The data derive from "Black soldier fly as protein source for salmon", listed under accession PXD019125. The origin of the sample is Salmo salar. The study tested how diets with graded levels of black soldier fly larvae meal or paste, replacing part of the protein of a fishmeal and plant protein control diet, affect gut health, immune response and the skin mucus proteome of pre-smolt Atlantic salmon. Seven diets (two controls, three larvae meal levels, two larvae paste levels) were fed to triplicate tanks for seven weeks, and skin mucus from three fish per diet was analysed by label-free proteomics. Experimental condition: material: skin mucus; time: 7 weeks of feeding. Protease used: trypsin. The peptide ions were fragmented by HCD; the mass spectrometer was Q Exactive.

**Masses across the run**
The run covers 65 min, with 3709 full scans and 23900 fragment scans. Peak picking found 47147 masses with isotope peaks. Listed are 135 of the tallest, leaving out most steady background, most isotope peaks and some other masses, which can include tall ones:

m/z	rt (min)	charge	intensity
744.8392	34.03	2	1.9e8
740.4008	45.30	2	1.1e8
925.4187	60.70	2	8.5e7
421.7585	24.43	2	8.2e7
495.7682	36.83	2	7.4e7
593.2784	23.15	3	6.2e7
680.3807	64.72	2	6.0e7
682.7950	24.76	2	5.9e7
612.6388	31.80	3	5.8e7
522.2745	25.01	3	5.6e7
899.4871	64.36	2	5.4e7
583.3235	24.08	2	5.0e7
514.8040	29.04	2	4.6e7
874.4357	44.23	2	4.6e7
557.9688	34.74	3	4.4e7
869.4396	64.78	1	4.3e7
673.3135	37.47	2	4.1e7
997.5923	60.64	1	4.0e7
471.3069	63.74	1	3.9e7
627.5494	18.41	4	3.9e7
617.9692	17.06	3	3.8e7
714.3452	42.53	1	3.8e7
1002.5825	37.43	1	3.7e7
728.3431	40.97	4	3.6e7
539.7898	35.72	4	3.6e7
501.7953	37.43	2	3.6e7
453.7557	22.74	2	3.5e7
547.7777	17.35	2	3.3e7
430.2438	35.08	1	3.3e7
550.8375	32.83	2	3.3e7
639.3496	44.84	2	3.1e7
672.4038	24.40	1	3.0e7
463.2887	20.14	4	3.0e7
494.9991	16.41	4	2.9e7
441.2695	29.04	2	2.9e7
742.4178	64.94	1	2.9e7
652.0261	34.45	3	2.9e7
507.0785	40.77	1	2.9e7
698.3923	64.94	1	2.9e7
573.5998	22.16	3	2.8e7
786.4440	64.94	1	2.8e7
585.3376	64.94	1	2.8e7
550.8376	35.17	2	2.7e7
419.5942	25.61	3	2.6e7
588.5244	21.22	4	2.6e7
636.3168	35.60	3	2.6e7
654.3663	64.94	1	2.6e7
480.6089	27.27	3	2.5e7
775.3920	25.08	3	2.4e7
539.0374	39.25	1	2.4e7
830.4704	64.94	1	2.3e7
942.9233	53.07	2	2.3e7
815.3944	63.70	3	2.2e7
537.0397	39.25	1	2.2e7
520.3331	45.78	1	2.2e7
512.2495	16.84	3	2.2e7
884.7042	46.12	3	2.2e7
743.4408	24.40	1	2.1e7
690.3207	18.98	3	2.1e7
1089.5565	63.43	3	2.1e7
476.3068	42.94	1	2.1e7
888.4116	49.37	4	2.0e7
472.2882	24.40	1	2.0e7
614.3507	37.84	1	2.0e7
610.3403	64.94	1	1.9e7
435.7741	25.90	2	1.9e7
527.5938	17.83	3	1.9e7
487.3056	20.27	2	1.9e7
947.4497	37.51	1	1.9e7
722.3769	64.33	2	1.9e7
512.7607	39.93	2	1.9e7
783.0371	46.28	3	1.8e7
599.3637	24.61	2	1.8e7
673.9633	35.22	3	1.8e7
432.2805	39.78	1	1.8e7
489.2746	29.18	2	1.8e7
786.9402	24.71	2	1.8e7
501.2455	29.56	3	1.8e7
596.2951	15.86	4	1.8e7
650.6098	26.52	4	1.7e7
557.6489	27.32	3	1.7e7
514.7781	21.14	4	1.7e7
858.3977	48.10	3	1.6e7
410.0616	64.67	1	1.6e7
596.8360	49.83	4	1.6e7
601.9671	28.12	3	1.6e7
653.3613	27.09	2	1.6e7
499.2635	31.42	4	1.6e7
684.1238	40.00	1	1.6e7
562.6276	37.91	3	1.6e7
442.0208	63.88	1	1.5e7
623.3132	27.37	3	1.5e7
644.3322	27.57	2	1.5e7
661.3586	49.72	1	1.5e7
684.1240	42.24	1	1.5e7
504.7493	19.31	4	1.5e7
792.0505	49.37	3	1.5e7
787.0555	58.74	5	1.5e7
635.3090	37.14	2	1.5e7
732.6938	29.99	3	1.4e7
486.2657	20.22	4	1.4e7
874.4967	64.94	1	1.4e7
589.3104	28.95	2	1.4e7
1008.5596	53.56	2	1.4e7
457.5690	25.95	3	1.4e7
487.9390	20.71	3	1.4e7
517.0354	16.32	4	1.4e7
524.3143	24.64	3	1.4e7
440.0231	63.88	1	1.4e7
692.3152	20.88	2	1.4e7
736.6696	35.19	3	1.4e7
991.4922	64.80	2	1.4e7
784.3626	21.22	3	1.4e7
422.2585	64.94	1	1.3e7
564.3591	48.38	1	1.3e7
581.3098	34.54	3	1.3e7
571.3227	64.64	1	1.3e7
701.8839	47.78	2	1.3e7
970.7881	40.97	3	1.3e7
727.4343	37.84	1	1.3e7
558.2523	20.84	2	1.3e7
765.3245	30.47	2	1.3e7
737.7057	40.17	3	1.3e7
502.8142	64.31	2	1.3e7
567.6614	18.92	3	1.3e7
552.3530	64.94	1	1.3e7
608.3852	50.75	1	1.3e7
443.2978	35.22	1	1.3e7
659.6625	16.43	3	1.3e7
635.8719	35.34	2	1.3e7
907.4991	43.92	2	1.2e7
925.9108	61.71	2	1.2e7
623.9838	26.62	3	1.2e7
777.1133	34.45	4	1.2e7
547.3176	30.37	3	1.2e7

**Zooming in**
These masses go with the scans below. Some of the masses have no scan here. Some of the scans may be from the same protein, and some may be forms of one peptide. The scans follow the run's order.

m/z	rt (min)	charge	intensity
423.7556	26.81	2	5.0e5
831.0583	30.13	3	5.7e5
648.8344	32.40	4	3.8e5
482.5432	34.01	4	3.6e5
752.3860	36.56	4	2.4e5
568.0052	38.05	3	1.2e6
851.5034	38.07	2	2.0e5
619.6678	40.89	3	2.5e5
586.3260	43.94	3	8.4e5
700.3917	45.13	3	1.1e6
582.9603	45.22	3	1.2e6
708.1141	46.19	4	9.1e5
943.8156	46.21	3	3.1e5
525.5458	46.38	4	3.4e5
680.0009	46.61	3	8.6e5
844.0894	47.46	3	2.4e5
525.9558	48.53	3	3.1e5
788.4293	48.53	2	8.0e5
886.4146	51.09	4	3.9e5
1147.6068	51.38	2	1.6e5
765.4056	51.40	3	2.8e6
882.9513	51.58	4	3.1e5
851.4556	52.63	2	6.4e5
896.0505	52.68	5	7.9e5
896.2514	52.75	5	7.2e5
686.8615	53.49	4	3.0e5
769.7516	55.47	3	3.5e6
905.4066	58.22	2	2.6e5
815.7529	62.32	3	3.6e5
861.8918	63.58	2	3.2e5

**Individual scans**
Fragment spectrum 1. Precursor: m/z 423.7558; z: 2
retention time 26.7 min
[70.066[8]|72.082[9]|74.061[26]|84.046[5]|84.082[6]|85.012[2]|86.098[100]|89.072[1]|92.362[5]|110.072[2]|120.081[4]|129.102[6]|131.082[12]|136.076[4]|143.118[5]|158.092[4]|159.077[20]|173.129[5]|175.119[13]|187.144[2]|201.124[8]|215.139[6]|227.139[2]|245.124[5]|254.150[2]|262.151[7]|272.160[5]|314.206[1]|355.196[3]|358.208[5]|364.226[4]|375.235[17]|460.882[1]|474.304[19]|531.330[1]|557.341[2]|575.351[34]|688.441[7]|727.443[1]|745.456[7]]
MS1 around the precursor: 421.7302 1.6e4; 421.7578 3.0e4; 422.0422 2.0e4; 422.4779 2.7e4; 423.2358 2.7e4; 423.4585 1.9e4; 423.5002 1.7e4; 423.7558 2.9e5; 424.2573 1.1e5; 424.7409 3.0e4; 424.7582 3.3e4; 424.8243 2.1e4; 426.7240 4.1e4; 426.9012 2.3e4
Best candidate: TGLTVLSR (confidence 99%)
Interpreted peaks:
86.10	imm L/I
575.35	y5
74.06	a1
159.08	b2
474.30	y4
375.24	y3
175.12	y1
131.08	a2
72.08	imm V
201.12	internal TV
688.44	y6
745.46	y7
262.15	y2
215.14	internal LT
358.21	y3-NH3
173.13	internal TV-CO
272.16	b3
245.12	y2-NH3
158.09	y1-NH3
364.23	y7-H2O++
355.20	b4-H2O
254.15	b3-H2O
187.14	internal LT-CO
557.34	y5-H2O
727.44	y7-H2O
314.21	internal LTV

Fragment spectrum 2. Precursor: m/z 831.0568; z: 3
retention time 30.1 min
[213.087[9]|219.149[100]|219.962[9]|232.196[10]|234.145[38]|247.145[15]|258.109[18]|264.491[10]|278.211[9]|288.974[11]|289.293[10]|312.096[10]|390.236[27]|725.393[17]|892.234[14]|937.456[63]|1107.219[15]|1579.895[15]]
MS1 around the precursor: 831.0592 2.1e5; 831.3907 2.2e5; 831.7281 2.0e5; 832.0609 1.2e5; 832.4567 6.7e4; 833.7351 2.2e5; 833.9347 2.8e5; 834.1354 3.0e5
Best candidate: FVQEAQAGAHSQGGWPDTAYGVSK (confidence 60%)
Interpreted peaks:
219.15	a2
937.46	y9
234.15	y2
390.24	y4
258.11	internal QE
725.39	y7
247.15	b2
213.09	internal PD

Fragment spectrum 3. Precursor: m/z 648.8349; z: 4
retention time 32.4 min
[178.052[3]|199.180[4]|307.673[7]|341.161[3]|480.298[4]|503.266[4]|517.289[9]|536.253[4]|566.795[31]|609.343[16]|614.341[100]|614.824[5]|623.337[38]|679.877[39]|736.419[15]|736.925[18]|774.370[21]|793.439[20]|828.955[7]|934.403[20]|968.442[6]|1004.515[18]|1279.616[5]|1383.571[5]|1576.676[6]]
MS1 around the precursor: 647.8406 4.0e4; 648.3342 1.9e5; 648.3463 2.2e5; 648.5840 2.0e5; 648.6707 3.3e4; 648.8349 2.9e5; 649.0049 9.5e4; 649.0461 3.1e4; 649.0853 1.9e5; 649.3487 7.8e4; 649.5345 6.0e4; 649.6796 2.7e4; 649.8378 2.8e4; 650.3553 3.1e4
Best candidate: KLGHERPADQILLNAC[Carbamidomethyl]C[Carbamidomethyl]PGWVR picked at isotope +2 (confidence 90%)
Interpreted peaks:
614.34	y5
679.88	b12++
623.34	b11++
566.80	b10++
774.37	y6
793.44	b14++
934.40	y7
736.93	b13++ 13C
1004.52	b9
736.42	b13++
517.29	y4
307.67	y5++
828.96	b15++
614.82	b11-NH3++
341.16	internal PGW

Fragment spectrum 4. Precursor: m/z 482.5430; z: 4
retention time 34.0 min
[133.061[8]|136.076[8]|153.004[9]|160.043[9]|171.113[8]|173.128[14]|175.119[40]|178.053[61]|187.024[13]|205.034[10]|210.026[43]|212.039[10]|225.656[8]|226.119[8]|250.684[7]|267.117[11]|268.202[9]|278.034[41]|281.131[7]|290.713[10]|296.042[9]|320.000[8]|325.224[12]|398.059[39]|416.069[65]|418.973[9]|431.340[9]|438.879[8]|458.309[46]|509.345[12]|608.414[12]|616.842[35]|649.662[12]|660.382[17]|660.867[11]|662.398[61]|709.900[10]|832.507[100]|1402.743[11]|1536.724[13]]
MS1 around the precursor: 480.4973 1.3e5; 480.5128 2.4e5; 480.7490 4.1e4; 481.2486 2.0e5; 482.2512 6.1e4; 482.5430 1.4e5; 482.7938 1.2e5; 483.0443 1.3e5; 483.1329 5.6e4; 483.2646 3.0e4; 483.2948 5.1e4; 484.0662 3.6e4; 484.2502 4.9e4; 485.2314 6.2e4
Best candidate: PKVALVTGSNKGIGFAIVR (confidence 90%)
Interpreted peaks:
832.51	y8
662.40	y6
458.31	y4
175.12	y1
660.38	y13++
325.22	b3
509.35	b5
608.41	b6
709.90	y14++

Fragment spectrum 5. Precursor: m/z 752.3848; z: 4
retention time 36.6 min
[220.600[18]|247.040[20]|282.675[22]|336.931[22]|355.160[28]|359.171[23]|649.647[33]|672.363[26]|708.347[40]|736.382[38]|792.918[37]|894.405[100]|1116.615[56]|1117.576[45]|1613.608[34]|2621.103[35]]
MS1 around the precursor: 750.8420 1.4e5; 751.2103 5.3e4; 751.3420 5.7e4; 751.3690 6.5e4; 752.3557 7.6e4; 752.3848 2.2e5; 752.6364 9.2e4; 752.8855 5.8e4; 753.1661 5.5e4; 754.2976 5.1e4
Best candidate: TGIYRQ[Deamidated]LFHPEQLITGKEDAANNYAR (confidence 20%); TGIYRQLFHPEQ[Deamidated]LITGKEDAANNYAR (confidence 15%)
Interpreted peaks, assuming the first:
894.41	y8
1117.58	b9
708.35	y6
736.38	b12++
792.92	b13++

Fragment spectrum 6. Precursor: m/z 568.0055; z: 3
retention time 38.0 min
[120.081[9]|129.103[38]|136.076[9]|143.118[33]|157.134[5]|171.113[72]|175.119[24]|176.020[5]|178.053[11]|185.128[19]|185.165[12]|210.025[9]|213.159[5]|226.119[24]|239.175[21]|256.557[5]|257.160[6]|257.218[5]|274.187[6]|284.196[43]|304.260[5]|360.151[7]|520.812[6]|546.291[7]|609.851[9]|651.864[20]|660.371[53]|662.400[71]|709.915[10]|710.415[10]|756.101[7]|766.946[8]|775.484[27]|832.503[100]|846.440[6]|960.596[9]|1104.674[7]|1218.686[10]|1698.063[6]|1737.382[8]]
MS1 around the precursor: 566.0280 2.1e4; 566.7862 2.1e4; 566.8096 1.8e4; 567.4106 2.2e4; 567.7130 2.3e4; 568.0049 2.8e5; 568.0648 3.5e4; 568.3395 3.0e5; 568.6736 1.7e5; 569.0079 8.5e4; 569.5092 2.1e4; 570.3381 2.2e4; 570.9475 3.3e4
Relative to scan 4, the neutral mass is about 225.15 Da lighter. The peaks in common include scan 4's y1, y6, y8, y13++ and y14++. Shifted by that mass: that scan's b5 to 284.20 (b3 here).
Best candidate: VALVTGSNKGIGFAIVR (confidence 99%)
Interpreted peaks:
832.50	y8
171.11	b2
662.40	y6
660.37	y13++
284.20	b3
143.12	a2
775.48	y7
175.12	y1
651.86	y13-NH3++
185.13	internal AL
185.17	internal LV-CO
710.42	y14++ 13C
709.92	y14++
1218.69	y12
960.60	y9
609.85	y12++
120.08	imm F
360.15	internal TGSN
274.19	y2
520.81	b11++
257.16	y2-NH3
213.16	internal LV
157.13	internal AL-CO

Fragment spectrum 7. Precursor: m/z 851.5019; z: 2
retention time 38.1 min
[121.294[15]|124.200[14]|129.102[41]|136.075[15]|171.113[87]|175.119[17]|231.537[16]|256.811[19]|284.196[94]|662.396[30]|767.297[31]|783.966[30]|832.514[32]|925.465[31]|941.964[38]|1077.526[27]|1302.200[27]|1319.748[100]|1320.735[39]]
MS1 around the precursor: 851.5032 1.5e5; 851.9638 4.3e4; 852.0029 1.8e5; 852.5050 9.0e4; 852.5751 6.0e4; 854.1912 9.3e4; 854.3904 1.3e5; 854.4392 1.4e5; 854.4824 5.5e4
Same neutral mass as scan 6, in a different charge state and at about the same time. Shared peaks include that scan's b2, b3, y1, y6 and y8.
Best candidate: VALVTGSNKGIGFAIVR (confidence 90%)
Interpreted peaks:
1319.75	y13
284.20	b3
171.11	b2
832.51	y8
662.40	y6
175.12	y1

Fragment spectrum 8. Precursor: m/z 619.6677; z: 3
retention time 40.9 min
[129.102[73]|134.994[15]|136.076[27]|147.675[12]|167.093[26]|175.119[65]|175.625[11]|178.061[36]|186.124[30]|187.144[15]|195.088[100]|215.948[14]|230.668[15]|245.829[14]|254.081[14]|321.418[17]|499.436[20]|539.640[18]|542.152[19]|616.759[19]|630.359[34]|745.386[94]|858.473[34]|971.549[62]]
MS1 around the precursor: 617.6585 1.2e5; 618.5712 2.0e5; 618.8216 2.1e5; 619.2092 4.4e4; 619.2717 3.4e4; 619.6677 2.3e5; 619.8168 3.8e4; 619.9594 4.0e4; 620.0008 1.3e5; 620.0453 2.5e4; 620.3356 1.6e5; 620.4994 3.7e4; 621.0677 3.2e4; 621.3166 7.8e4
Best candidate: GHYTIGKEIIDQVLDR (confidence 90%)
Interpreted peaks:
195.09	b2
745.39	y6
175.12	y1
971.55	y8
858.47	y7
630.36	y5
186.12	internal GK
136.08	imm Y
167.09	a2

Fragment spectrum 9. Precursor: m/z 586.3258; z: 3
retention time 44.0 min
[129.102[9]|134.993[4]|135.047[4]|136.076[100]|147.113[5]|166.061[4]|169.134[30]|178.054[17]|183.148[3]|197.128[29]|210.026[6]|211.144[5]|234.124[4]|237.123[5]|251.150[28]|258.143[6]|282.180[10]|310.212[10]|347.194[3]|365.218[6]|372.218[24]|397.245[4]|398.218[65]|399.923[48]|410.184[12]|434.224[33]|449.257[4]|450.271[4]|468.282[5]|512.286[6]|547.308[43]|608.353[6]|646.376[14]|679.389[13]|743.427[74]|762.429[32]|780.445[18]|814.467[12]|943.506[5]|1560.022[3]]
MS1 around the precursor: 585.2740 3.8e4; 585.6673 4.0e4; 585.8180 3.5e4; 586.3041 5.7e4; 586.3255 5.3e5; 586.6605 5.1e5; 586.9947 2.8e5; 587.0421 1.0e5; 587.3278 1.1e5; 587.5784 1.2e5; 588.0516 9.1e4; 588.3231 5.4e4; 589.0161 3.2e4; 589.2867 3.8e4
Best candidate: IHFPLATYAPVISAEK (confidence 99%)
Interpreted peaks:
136.08	imm Y
743.43	y7
398.22	b3
547.31	y5
434.22	y4
762.43	b7-H2O
169.13	internal PV-CO
197.13	internal PV
251.15	b2
372.22	y7++
780.45	b7
646.38	y6
679.39	b6
814.47	y8
310.21	internal PVI
282.18	internal PLA
129.10	y1-H2O
258.14	y2-H2O
608.35	b5
211.14	internal PL
147.11	y1
468.28	internal PVISA
943.51	b8
397.25	internal PVIS
347.19	y3
183.15	internal PL-CO

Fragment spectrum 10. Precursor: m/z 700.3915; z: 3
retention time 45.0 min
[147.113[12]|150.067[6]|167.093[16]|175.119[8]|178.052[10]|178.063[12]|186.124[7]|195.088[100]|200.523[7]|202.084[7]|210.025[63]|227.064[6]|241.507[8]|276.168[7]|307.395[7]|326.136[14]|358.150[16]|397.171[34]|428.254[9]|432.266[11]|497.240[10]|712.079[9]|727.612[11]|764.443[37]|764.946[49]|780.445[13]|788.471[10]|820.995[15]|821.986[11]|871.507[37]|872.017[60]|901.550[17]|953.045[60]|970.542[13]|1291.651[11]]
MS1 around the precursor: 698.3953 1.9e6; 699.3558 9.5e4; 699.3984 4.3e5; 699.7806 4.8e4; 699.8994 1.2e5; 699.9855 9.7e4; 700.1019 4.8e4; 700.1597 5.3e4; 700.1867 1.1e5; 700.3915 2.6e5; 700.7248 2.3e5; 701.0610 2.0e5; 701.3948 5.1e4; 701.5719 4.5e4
Best candidate: GHYTIGKEIIDIVLDRTR (confidence 45%); GHYTIGKEIIDLVLDRTR (confidence 45%)
Interpreted peaks, assuming the first:
195.09	b2
953.05	y16++
764.95	y13++ 13C
871.51	y15++
764.44	y13++
167.09	a2
358.15	b3
821.00	y14++
970.54	y8-NH3
432.27	y3
428.25	y7-NH3++
175.12	y1
276.17	y2
186.12	internal GK

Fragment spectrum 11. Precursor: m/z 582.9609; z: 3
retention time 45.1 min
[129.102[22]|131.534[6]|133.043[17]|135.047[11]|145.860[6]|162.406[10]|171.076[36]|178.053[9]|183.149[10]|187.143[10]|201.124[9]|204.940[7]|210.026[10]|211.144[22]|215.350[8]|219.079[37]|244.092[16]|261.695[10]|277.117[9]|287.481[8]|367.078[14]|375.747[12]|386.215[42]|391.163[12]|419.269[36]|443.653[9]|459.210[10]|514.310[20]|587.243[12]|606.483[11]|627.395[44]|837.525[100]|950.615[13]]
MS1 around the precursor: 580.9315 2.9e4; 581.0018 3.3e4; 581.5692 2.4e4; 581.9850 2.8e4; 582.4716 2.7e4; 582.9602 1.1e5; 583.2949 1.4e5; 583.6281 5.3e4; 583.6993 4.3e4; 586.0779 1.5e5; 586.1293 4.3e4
Best candidate: DMC[Carbamidomethyl]NEFLPIIKPGGR (confidence 90%)
Interpreted peaks:
837.53	y8
627.40	y6
386.22	y4
219.08	a2
419.27	y8++
211.14	internal LP
514.31	y5
133.04	imm C(cam)
244.09	internal NE
950.62	y9
391.16	internal NEF
183.15	internal LP-CO
277.12	internal EF

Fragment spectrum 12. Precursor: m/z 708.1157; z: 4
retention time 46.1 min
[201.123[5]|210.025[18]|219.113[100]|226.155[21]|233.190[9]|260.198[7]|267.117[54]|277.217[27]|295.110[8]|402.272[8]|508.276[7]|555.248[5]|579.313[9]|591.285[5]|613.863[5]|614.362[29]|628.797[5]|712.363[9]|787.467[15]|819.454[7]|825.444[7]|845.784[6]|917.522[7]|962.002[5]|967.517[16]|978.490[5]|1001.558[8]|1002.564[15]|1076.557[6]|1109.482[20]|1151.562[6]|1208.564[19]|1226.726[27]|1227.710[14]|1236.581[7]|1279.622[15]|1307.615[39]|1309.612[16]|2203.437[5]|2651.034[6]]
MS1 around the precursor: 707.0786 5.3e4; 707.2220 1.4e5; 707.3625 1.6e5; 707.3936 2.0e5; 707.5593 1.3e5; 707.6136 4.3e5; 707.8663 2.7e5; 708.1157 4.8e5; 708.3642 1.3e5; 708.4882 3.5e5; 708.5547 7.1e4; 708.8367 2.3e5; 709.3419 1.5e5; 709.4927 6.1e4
Best candidate: YMAC[Carbamidomethyl]C[Carbamidomethyl]LLYRGDVVPKDVNSAIAAIK picked at isotope +2 (confidence 90%)
Interpreted peaks:
267.12	a2
614.36	y12++ 13C
1226.73	y12
787.47	y8
1002.56	y10 13C
1001.56	y10
402.27	y4
295.11	b2
260.20	y2
613.86	y12++

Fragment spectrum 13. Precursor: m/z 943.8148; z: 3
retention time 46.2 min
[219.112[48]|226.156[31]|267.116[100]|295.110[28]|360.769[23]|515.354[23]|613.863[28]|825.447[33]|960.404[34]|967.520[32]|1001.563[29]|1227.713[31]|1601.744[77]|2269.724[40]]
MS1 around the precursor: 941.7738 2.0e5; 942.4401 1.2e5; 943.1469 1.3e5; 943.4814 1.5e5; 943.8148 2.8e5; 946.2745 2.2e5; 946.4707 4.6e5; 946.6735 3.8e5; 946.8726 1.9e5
Best candidate: YMAC[Carbamidomethyl]C[Carbamidomethyl]LLYRGDVVPKDVNSAIAAIK picked at isotope +2 (confidence 60%)
Interpreted peaks:
267.12	a2
1601.74	b13
226.16	internal PK
1001.56	y10
613.86	y12++
295.11	b2
515.35	y5

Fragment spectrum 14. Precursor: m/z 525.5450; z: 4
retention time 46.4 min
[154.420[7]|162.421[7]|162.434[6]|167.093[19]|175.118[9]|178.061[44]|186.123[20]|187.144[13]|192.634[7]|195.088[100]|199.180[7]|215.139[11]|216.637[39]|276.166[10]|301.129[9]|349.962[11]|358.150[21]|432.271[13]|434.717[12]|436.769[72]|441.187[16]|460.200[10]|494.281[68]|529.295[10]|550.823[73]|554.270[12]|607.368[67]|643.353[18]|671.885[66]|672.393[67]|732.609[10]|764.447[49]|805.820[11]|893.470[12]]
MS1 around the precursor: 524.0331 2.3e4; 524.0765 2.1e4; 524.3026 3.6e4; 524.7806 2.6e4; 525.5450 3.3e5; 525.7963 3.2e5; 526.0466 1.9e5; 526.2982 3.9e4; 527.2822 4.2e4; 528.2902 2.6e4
Best candidate: GHYTIGKEIIDIVLDRTR (confidence 50%); GHYTIGKEIIDLVLDRTR (confidence 50%)
Interpreted peaks, assuming the first:
195.09	b2
550.82	y9++
436.77	y7++
494.28	y8++
607.37	y10++
671.89	y11++
764.45	y13++
216.64	y3++
358.15	b3
186.12	internal GK
167.09	a2
643.35	y5-NH3
441.19	b4-H2O
432.27	y3
187.14	internal TI-CO
434.72	b8-H2O++
554.27	b5-H2O
215.14	internal TI
276.17	y2
301.13	internal HY
175.12	y1

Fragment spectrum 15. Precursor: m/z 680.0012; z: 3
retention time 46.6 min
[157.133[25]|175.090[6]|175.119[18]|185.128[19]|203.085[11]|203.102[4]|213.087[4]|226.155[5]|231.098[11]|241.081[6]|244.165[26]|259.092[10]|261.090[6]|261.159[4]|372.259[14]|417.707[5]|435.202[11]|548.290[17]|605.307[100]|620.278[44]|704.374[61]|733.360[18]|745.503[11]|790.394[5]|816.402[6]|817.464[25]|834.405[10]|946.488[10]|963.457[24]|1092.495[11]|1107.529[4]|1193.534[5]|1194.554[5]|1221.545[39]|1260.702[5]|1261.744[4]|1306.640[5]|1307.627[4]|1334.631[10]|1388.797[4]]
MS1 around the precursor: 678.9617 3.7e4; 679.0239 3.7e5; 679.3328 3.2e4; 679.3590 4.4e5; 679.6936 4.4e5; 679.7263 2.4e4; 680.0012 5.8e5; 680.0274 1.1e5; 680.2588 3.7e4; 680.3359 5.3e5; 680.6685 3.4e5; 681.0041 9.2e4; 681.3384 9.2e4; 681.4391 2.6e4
Best candidate: FRSNDITEEELVGLMER (confidence 99%)
Interpreted peaks:
605.31	y5
704.37	y6
620.28	b5
1221.55	b10
817.46	y7
963.46	b8
733.36	b6
175.12	y1
548.29	y4
231.10	internal TE
435.20	y3
1092.50	b9
259.09	internal EE
834.41	b7
1334.63	b11
946.49	y8
241.08	internal EE-H2O
816.40	b7-H2O
261.09	internal ME
417.71	b7++
213.09	internal TE-H2O
203.10	internal TE-CO

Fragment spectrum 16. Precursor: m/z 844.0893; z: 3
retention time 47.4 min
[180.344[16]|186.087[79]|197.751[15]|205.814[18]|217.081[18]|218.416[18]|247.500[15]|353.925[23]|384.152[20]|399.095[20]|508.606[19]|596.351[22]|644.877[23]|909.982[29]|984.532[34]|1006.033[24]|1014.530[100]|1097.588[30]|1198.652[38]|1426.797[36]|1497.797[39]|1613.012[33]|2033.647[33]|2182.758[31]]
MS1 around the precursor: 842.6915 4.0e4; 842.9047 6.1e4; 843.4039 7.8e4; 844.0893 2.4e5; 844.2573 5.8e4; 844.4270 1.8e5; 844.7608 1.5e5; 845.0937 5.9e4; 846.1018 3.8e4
Best candidate: NADTTPFGTQAEVTLKTNFFATR (confidence 90%)
Interpreted peaks:
1014.53	y18++
186.09	b2
1497.80	y13
1198.65	y10
1426.80	y12
984.53	y8
1006.03	y18-NH3++
384.15	b4-H2O
217.08	internal DT

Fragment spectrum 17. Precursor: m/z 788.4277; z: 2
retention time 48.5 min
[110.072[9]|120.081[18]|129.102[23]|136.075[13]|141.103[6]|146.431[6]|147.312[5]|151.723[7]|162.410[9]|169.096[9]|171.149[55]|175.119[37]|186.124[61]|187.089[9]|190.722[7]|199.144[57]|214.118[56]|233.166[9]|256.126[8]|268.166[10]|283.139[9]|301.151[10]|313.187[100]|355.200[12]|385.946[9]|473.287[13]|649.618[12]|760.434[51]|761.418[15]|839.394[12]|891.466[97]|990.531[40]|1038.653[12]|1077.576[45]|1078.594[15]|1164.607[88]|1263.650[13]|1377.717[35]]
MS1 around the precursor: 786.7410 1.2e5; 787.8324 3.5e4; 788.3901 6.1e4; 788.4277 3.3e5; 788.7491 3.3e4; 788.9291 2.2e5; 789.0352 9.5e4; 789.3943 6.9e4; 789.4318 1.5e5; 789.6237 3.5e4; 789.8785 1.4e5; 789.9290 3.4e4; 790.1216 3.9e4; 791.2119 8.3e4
Best candidate: VVNVSSVMSSIALNR (confidence 99%)
Interpreted peaks:
313.19	b3
891.47	y8
1164.61	y11
186.12	internal VN-CO
199.14	b2
214.12	internal VN
171.15	a2
760.43	y7
1077.58	y10
990.53	y9
175.12	y1
1377.72	y13
473.29	y4
301.15	internal NVS
283.14	internal NVS-H2O

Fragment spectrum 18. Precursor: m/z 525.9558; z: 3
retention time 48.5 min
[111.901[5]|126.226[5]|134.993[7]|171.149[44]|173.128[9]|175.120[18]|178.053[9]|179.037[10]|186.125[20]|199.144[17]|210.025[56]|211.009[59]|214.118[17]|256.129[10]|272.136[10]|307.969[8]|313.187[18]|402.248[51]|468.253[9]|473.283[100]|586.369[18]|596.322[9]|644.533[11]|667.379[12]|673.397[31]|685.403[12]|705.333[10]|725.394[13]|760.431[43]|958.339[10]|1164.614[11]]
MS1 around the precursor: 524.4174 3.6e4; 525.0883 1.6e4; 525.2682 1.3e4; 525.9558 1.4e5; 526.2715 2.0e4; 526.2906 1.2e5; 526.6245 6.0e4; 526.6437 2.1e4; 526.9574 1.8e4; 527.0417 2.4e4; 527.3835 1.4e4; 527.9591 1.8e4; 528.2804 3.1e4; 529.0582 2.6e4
Same neutral mass as scan 17, at another charge and at about the same time. Recurring here: scan 17's b2, b3, y1, y4, y7 and y11.
Best candidate: VVNVSSVMSSIALNR (confidence 99%)
Interpreted peaks:
473.28	y4
402.25	y3
171.15	a2
760.43	y7
673.40	y6
186.13	internal VN-CO
175.12	y1
313.19	b3
586.37	y5
214.12	internal VN
199.14	b2
667.38	b7-H2O
1164.61	y11
272.14	y2-NH3

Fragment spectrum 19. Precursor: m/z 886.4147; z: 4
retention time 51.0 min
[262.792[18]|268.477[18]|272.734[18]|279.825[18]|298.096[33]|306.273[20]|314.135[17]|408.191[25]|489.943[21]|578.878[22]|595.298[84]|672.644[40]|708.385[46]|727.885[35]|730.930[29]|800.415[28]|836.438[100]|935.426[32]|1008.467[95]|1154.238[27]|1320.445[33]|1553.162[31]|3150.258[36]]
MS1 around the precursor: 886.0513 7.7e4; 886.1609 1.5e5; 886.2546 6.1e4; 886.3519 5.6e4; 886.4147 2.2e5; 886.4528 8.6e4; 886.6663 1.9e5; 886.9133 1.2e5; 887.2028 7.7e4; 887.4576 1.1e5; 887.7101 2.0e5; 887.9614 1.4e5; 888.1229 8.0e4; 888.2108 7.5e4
Best candidate: no confident match

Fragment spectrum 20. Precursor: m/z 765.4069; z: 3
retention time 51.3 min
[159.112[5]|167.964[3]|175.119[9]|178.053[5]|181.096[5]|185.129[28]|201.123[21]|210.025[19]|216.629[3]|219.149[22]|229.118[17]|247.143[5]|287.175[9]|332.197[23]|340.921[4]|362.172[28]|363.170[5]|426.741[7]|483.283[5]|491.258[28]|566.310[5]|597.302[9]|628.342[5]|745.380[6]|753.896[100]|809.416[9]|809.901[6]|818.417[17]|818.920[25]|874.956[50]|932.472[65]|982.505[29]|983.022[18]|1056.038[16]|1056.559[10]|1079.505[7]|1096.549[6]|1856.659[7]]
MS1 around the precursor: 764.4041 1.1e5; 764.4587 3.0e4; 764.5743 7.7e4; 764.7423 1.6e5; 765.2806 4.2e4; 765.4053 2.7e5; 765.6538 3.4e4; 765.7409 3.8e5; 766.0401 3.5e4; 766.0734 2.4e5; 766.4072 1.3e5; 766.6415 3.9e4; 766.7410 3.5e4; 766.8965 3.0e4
Best candidate: AIFVDLEPTVIDEVRTGTYR (confidence 99%)
Interpreted peaks:
753.90	y13++
932.47	y16++
874.96	y15++
362.17	internal FVD
491.26	y8++
185.13	b2
818.92	y14++ 13C
332.20	b3
219.15	internal FV-CO
201.12	internal TV
818.42	y14++
229.12	internal DL
175.12	y1
597.30	y5
809.42	y14-H2O++
426.74	y7++
1079.51	y9-NH3
745.38	y13-NH3++
1096.55	y9
809.90	y14-NH3++
247.14	internal FV

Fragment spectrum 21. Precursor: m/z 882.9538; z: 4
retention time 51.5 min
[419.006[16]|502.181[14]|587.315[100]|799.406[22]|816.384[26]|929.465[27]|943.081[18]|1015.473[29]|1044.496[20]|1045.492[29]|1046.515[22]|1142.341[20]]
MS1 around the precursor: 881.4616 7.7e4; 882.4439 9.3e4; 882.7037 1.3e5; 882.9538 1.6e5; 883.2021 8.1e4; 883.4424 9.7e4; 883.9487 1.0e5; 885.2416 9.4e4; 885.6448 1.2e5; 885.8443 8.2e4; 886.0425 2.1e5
Best candidate: DAGRGTAAVESLNSEGLKPLFQQLDINDPESVR picked at isotope +2 (confidence 60%)
Interpreted peaks:
587.32	y5
1045.49	y9 13C
1015.47	b11
929.47	y8
816.38	y7
799.41	b9
1044.50	y9

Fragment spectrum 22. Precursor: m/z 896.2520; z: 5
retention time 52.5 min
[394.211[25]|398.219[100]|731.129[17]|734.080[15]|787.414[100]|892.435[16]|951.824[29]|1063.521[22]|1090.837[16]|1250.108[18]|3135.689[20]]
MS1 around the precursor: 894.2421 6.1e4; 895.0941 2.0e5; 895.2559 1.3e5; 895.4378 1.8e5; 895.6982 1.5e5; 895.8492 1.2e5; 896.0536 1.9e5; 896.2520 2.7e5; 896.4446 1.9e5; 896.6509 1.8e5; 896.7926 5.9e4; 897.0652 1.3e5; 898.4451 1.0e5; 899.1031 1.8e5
Best candidate: IHFPLATYAPVISAEKAYHEQLSVADITNAC[Carbamidomethyl]FEPANQMVK picked at isotope +3 (confidence 60%)
Interpreted peaks:
398.22	b3
787.41	y7
394.21	y7++
1063.52	y9

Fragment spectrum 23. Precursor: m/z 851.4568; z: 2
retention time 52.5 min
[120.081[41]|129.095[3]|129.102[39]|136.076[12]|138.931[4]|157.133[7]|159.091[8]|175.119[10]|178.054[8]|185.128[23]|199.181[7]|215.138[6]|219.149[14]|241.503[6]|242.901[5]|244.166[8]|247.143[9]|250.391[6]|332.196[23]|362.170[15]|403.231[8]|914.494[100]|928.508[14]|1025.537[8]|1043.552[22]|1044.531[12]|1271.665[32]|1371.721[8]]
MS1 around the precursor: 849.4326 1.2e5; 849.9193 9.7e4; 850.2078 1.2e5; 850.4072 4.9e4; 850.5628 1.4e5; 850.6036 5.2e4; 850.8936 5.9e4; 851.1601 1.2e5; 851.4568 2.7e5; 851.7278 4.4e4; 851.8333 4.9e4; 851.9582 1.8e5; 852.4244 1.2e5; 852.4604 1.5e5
Best candidate: AIFVDLEPTVVDEVR (confidence 99%)
Interpreted peaks:
914.49	y8
120.08	imm F
1271.67	y11
185.13	b2
332.20	b3
1043.55	y9
362.17	internal FVD
219.15	internal FV-CO
175.12	y1
247.14	internal FV
1025.54	y9-H2O
403.23	y3
157.13	a2

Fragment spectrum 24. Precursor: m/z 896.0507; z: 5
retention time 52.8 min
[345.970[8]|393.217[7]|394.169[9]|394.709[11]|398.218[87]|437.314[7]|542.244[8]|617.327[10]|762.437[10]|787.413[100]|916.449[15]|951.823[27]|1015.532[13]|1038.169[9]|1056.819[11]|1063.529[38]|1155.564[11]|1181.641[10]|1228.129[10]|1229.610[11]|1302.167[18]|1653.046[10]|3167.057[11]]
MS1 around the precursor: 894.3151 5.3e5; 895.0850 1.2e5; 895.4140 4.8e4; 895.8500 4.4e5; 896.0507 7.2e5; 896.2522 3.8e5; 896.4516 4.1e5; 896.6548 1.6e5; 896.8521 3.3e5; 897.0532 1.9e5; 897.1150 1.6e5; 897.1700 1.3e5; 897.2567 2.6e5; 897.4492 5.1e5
Best candidate: IHFPLATYAPVISAEKAYHEQLSVADITNAC[Carbamidomethyl]FEPANQMVK picked at isotope +2 (confidence 55%)
Interpreted peaks:
787.41	y7
398.22	b3
1063.53	y9
916.45	y8
617.33	internal PLATYA
762.44	b7-H2O

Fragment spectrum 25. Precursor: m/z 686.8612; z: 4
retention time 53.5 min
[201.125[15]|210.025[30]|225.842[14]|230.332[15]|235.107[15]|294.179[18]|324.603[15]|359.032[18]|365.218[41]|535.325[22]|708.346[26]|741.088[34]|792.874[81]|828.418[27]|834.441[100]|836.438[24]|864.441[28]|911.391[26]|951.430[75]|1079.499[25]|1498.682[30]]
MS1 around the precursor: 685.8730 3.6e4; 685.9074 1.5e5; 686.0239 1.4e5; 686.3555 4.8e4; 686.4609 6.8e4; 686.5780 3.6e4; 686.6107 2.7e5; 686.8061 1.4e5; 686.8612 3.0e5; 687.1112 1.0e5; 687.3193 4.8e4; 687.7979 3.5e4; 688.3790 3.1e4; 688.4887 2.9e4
Best candidate: AARDFFNEKYGGLDVLINNAGIAFK picked at isotope +1 (confidence 90%)
Interpreted peaks:
834.44	y8
792.87	b14++
951.43	b8
365.22	y3
708.35	b6
535.33	y5
294.18	y2

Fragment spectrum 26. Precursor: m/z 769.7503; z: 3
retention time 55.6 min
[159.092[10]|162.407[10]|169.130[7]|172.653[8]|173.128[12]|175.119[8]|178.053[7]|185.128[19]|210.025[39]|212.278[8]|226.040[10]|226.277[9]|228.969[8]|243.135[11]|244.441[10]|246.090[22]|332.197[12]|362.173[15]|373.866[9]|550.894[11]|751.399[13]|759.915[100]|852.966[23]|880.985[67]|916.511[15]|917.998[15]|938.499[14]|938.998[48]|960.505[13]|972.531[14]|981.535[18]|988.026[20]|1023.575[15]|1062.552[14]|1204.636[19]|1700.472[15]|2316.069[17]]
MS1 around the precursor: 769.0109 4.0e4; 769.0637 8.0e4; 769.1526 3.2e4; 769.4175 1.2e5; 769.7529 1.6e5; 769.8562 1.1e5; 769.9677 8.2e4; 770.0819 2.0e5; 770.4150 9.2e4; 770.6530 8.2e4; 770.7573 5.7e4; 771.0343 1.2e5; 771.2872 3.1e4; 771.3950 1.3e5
Best candidate: AIFVDLEPTVIDEVRTGIYR picked at isotope +1 (confidence 90%)
Interpreted peaks:
759.92	y13++
880.99	y15++
939.00	y16++ 13C
988.03	y17++
185.13	b2
1204.64	y10-NH3
362.17	internal FVD
938.50	y16++
751.40	y13-NH3++
332.20	b3
175.12	y1

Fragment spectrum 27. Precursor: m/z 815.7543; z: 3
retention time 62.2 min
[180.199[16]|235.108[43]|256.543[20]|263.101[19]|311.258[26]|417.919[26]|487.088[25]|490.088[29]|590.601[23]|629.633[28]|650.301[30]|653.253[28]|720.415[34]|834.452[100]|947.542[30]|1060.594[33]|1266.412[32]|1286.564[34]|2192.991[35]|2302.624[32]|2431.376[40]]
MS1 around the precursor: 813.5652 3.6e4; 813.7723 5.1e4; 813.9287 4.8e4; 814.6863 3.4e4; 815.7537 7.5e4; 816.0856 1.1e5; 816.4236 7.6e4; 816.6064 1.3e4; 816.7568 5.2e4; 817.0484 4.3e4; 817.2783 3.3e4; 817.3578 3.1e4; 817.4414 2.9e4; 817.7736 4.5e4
Best candidate: DFFNEKYGGLDVLINNAGIAFK (confidence 90%)
Interpreted peaks:
834.45	y8
235.11	a2
1286.56	b11
720.42	y7
1060.59	y10
947.54	y9
653.25	b5
263.10	b2

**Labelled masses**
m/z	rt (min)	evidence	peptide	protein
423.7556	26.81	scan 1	TGLTVLSR	DHCA
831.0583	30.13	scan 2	FVQEAQAGAHSQGGWPDTAYGVSK (uncertain)	DHCA, if the peptide is right
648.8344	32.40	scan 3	KLGHERPADQILLNAC[Carbamidomethyl]C[Carbamidomethyl]PGWVR picked at isotope +2	DHCA
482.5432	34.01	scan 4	PKVALVTGSNKGIGFAIVR	DHCA
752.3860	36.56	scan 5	TGIYRQ[Deamidated]LFHPEQLITGKEDAANNYAR (only a guess)	TBA, if the peptide is right
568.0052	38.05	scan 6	VALVTGSNKGIGFAIVR	DHCA
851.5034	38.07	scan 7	VALVTGSNKGIGFAIVR	DHCA
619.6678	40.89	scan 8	GHYTIGKEIIDQVLDR	a variant or close relative of TBA
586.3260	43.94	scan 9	IHFPLATYAPVISAEK	TBA
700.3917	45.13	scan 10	GHYTIGKEIIDIVLDRTR (I or L uncertain)	TBA
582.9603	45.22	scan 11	DMC[Carbamidomethyl]NEFLPIIKPGGR	DHCA
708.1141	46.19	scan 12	YMAC[Carbamidomethyl]C[Carbamidomethyl]LLYRGDVVPKDVNSAIAAIK picked at isotope +2	TBA
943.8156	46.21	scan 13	YMAC[Carbamidomethyl]C[Carbamidomethyl]LLYRGDVVPKDVNSAIAAIK picked at isotope +2 (uncertain)	TBA, if the peptide is right
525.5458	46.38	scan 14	GHYTIGKEIIDIVLDRTR (I or L uncertain)	TBA
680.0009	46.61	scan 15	FRSNDITEEELVGLMER	DHCA
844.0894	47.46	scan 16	NADTTPFGTQAEVTLKTNFFATR	DHCA
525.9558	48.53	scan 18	VVNVSSVMSSIALNR	DHCA
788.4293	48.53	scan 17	VVNVSSVMSSIALNR	DHCA
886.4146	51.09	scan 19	unlabelled	-
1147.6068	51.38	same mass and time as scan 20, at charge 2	AIFVDLEPTVIDEVRTGTYR	a variant or close relative of TBA
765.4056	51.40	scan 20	AIFVDLEPTVIDEVRTGTYR	a variant or close relative of TBA
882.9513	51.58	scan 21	DAGRGTAAVESLNSEGLKPLFQQLDINDPESVR picked at isotope +2 (uncertain)	DHCA, if the peptide is right
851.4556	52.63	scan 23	AIFVDLEPTVVDEVR	a variant or close relative of TBA
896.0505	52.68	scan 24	IHFPLATYAPVISAEKAYHEQLSVADITNAC[Carbamidomethyl]FEPANQMVK picked at isotope +2 (uncertain)	TBA, if the peptide is right
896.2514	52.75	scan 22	IHFPLATYAPVISAEKAYHEQLSVADITNAC[Carbamidomethyl]FEPANQMVK picked at isotope +3 (uncertain)	TBA, if the peptide is right
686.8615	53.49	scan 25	AARDFFNEKYGGLDVLINNAGIAFK picked at isotope +1	DHCA
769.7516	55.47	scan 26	AIFVDLEPTVIDEVRTGIYR picked at isotope +1	TBA
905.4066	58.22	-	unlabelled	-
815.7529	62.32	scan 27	DFFNEKYGGLDVLINNAGIAFK	DHCA
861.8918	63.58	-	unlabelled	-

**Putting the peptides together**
- Scans 1, 3, 4, 6, 7, 11, 15, 16, 17, 18, 25 and 27: 10 peptides of carbonyl reductase (NADPH) (DHCA, B5XGN3). These scans cover residues 2-20, 69-146, 155-171, 196-203 and 208-229 of its 274 residues. Scans 2 and 21 may belong here too.
- Scans 8, 9, 10, 12, 14, 20, 23 and 26: 7 peptides of Tubulin alpha chain (TBA, C0HA00) or of its close relatives. Scans 5, 13, 22 and 24 may belong here too.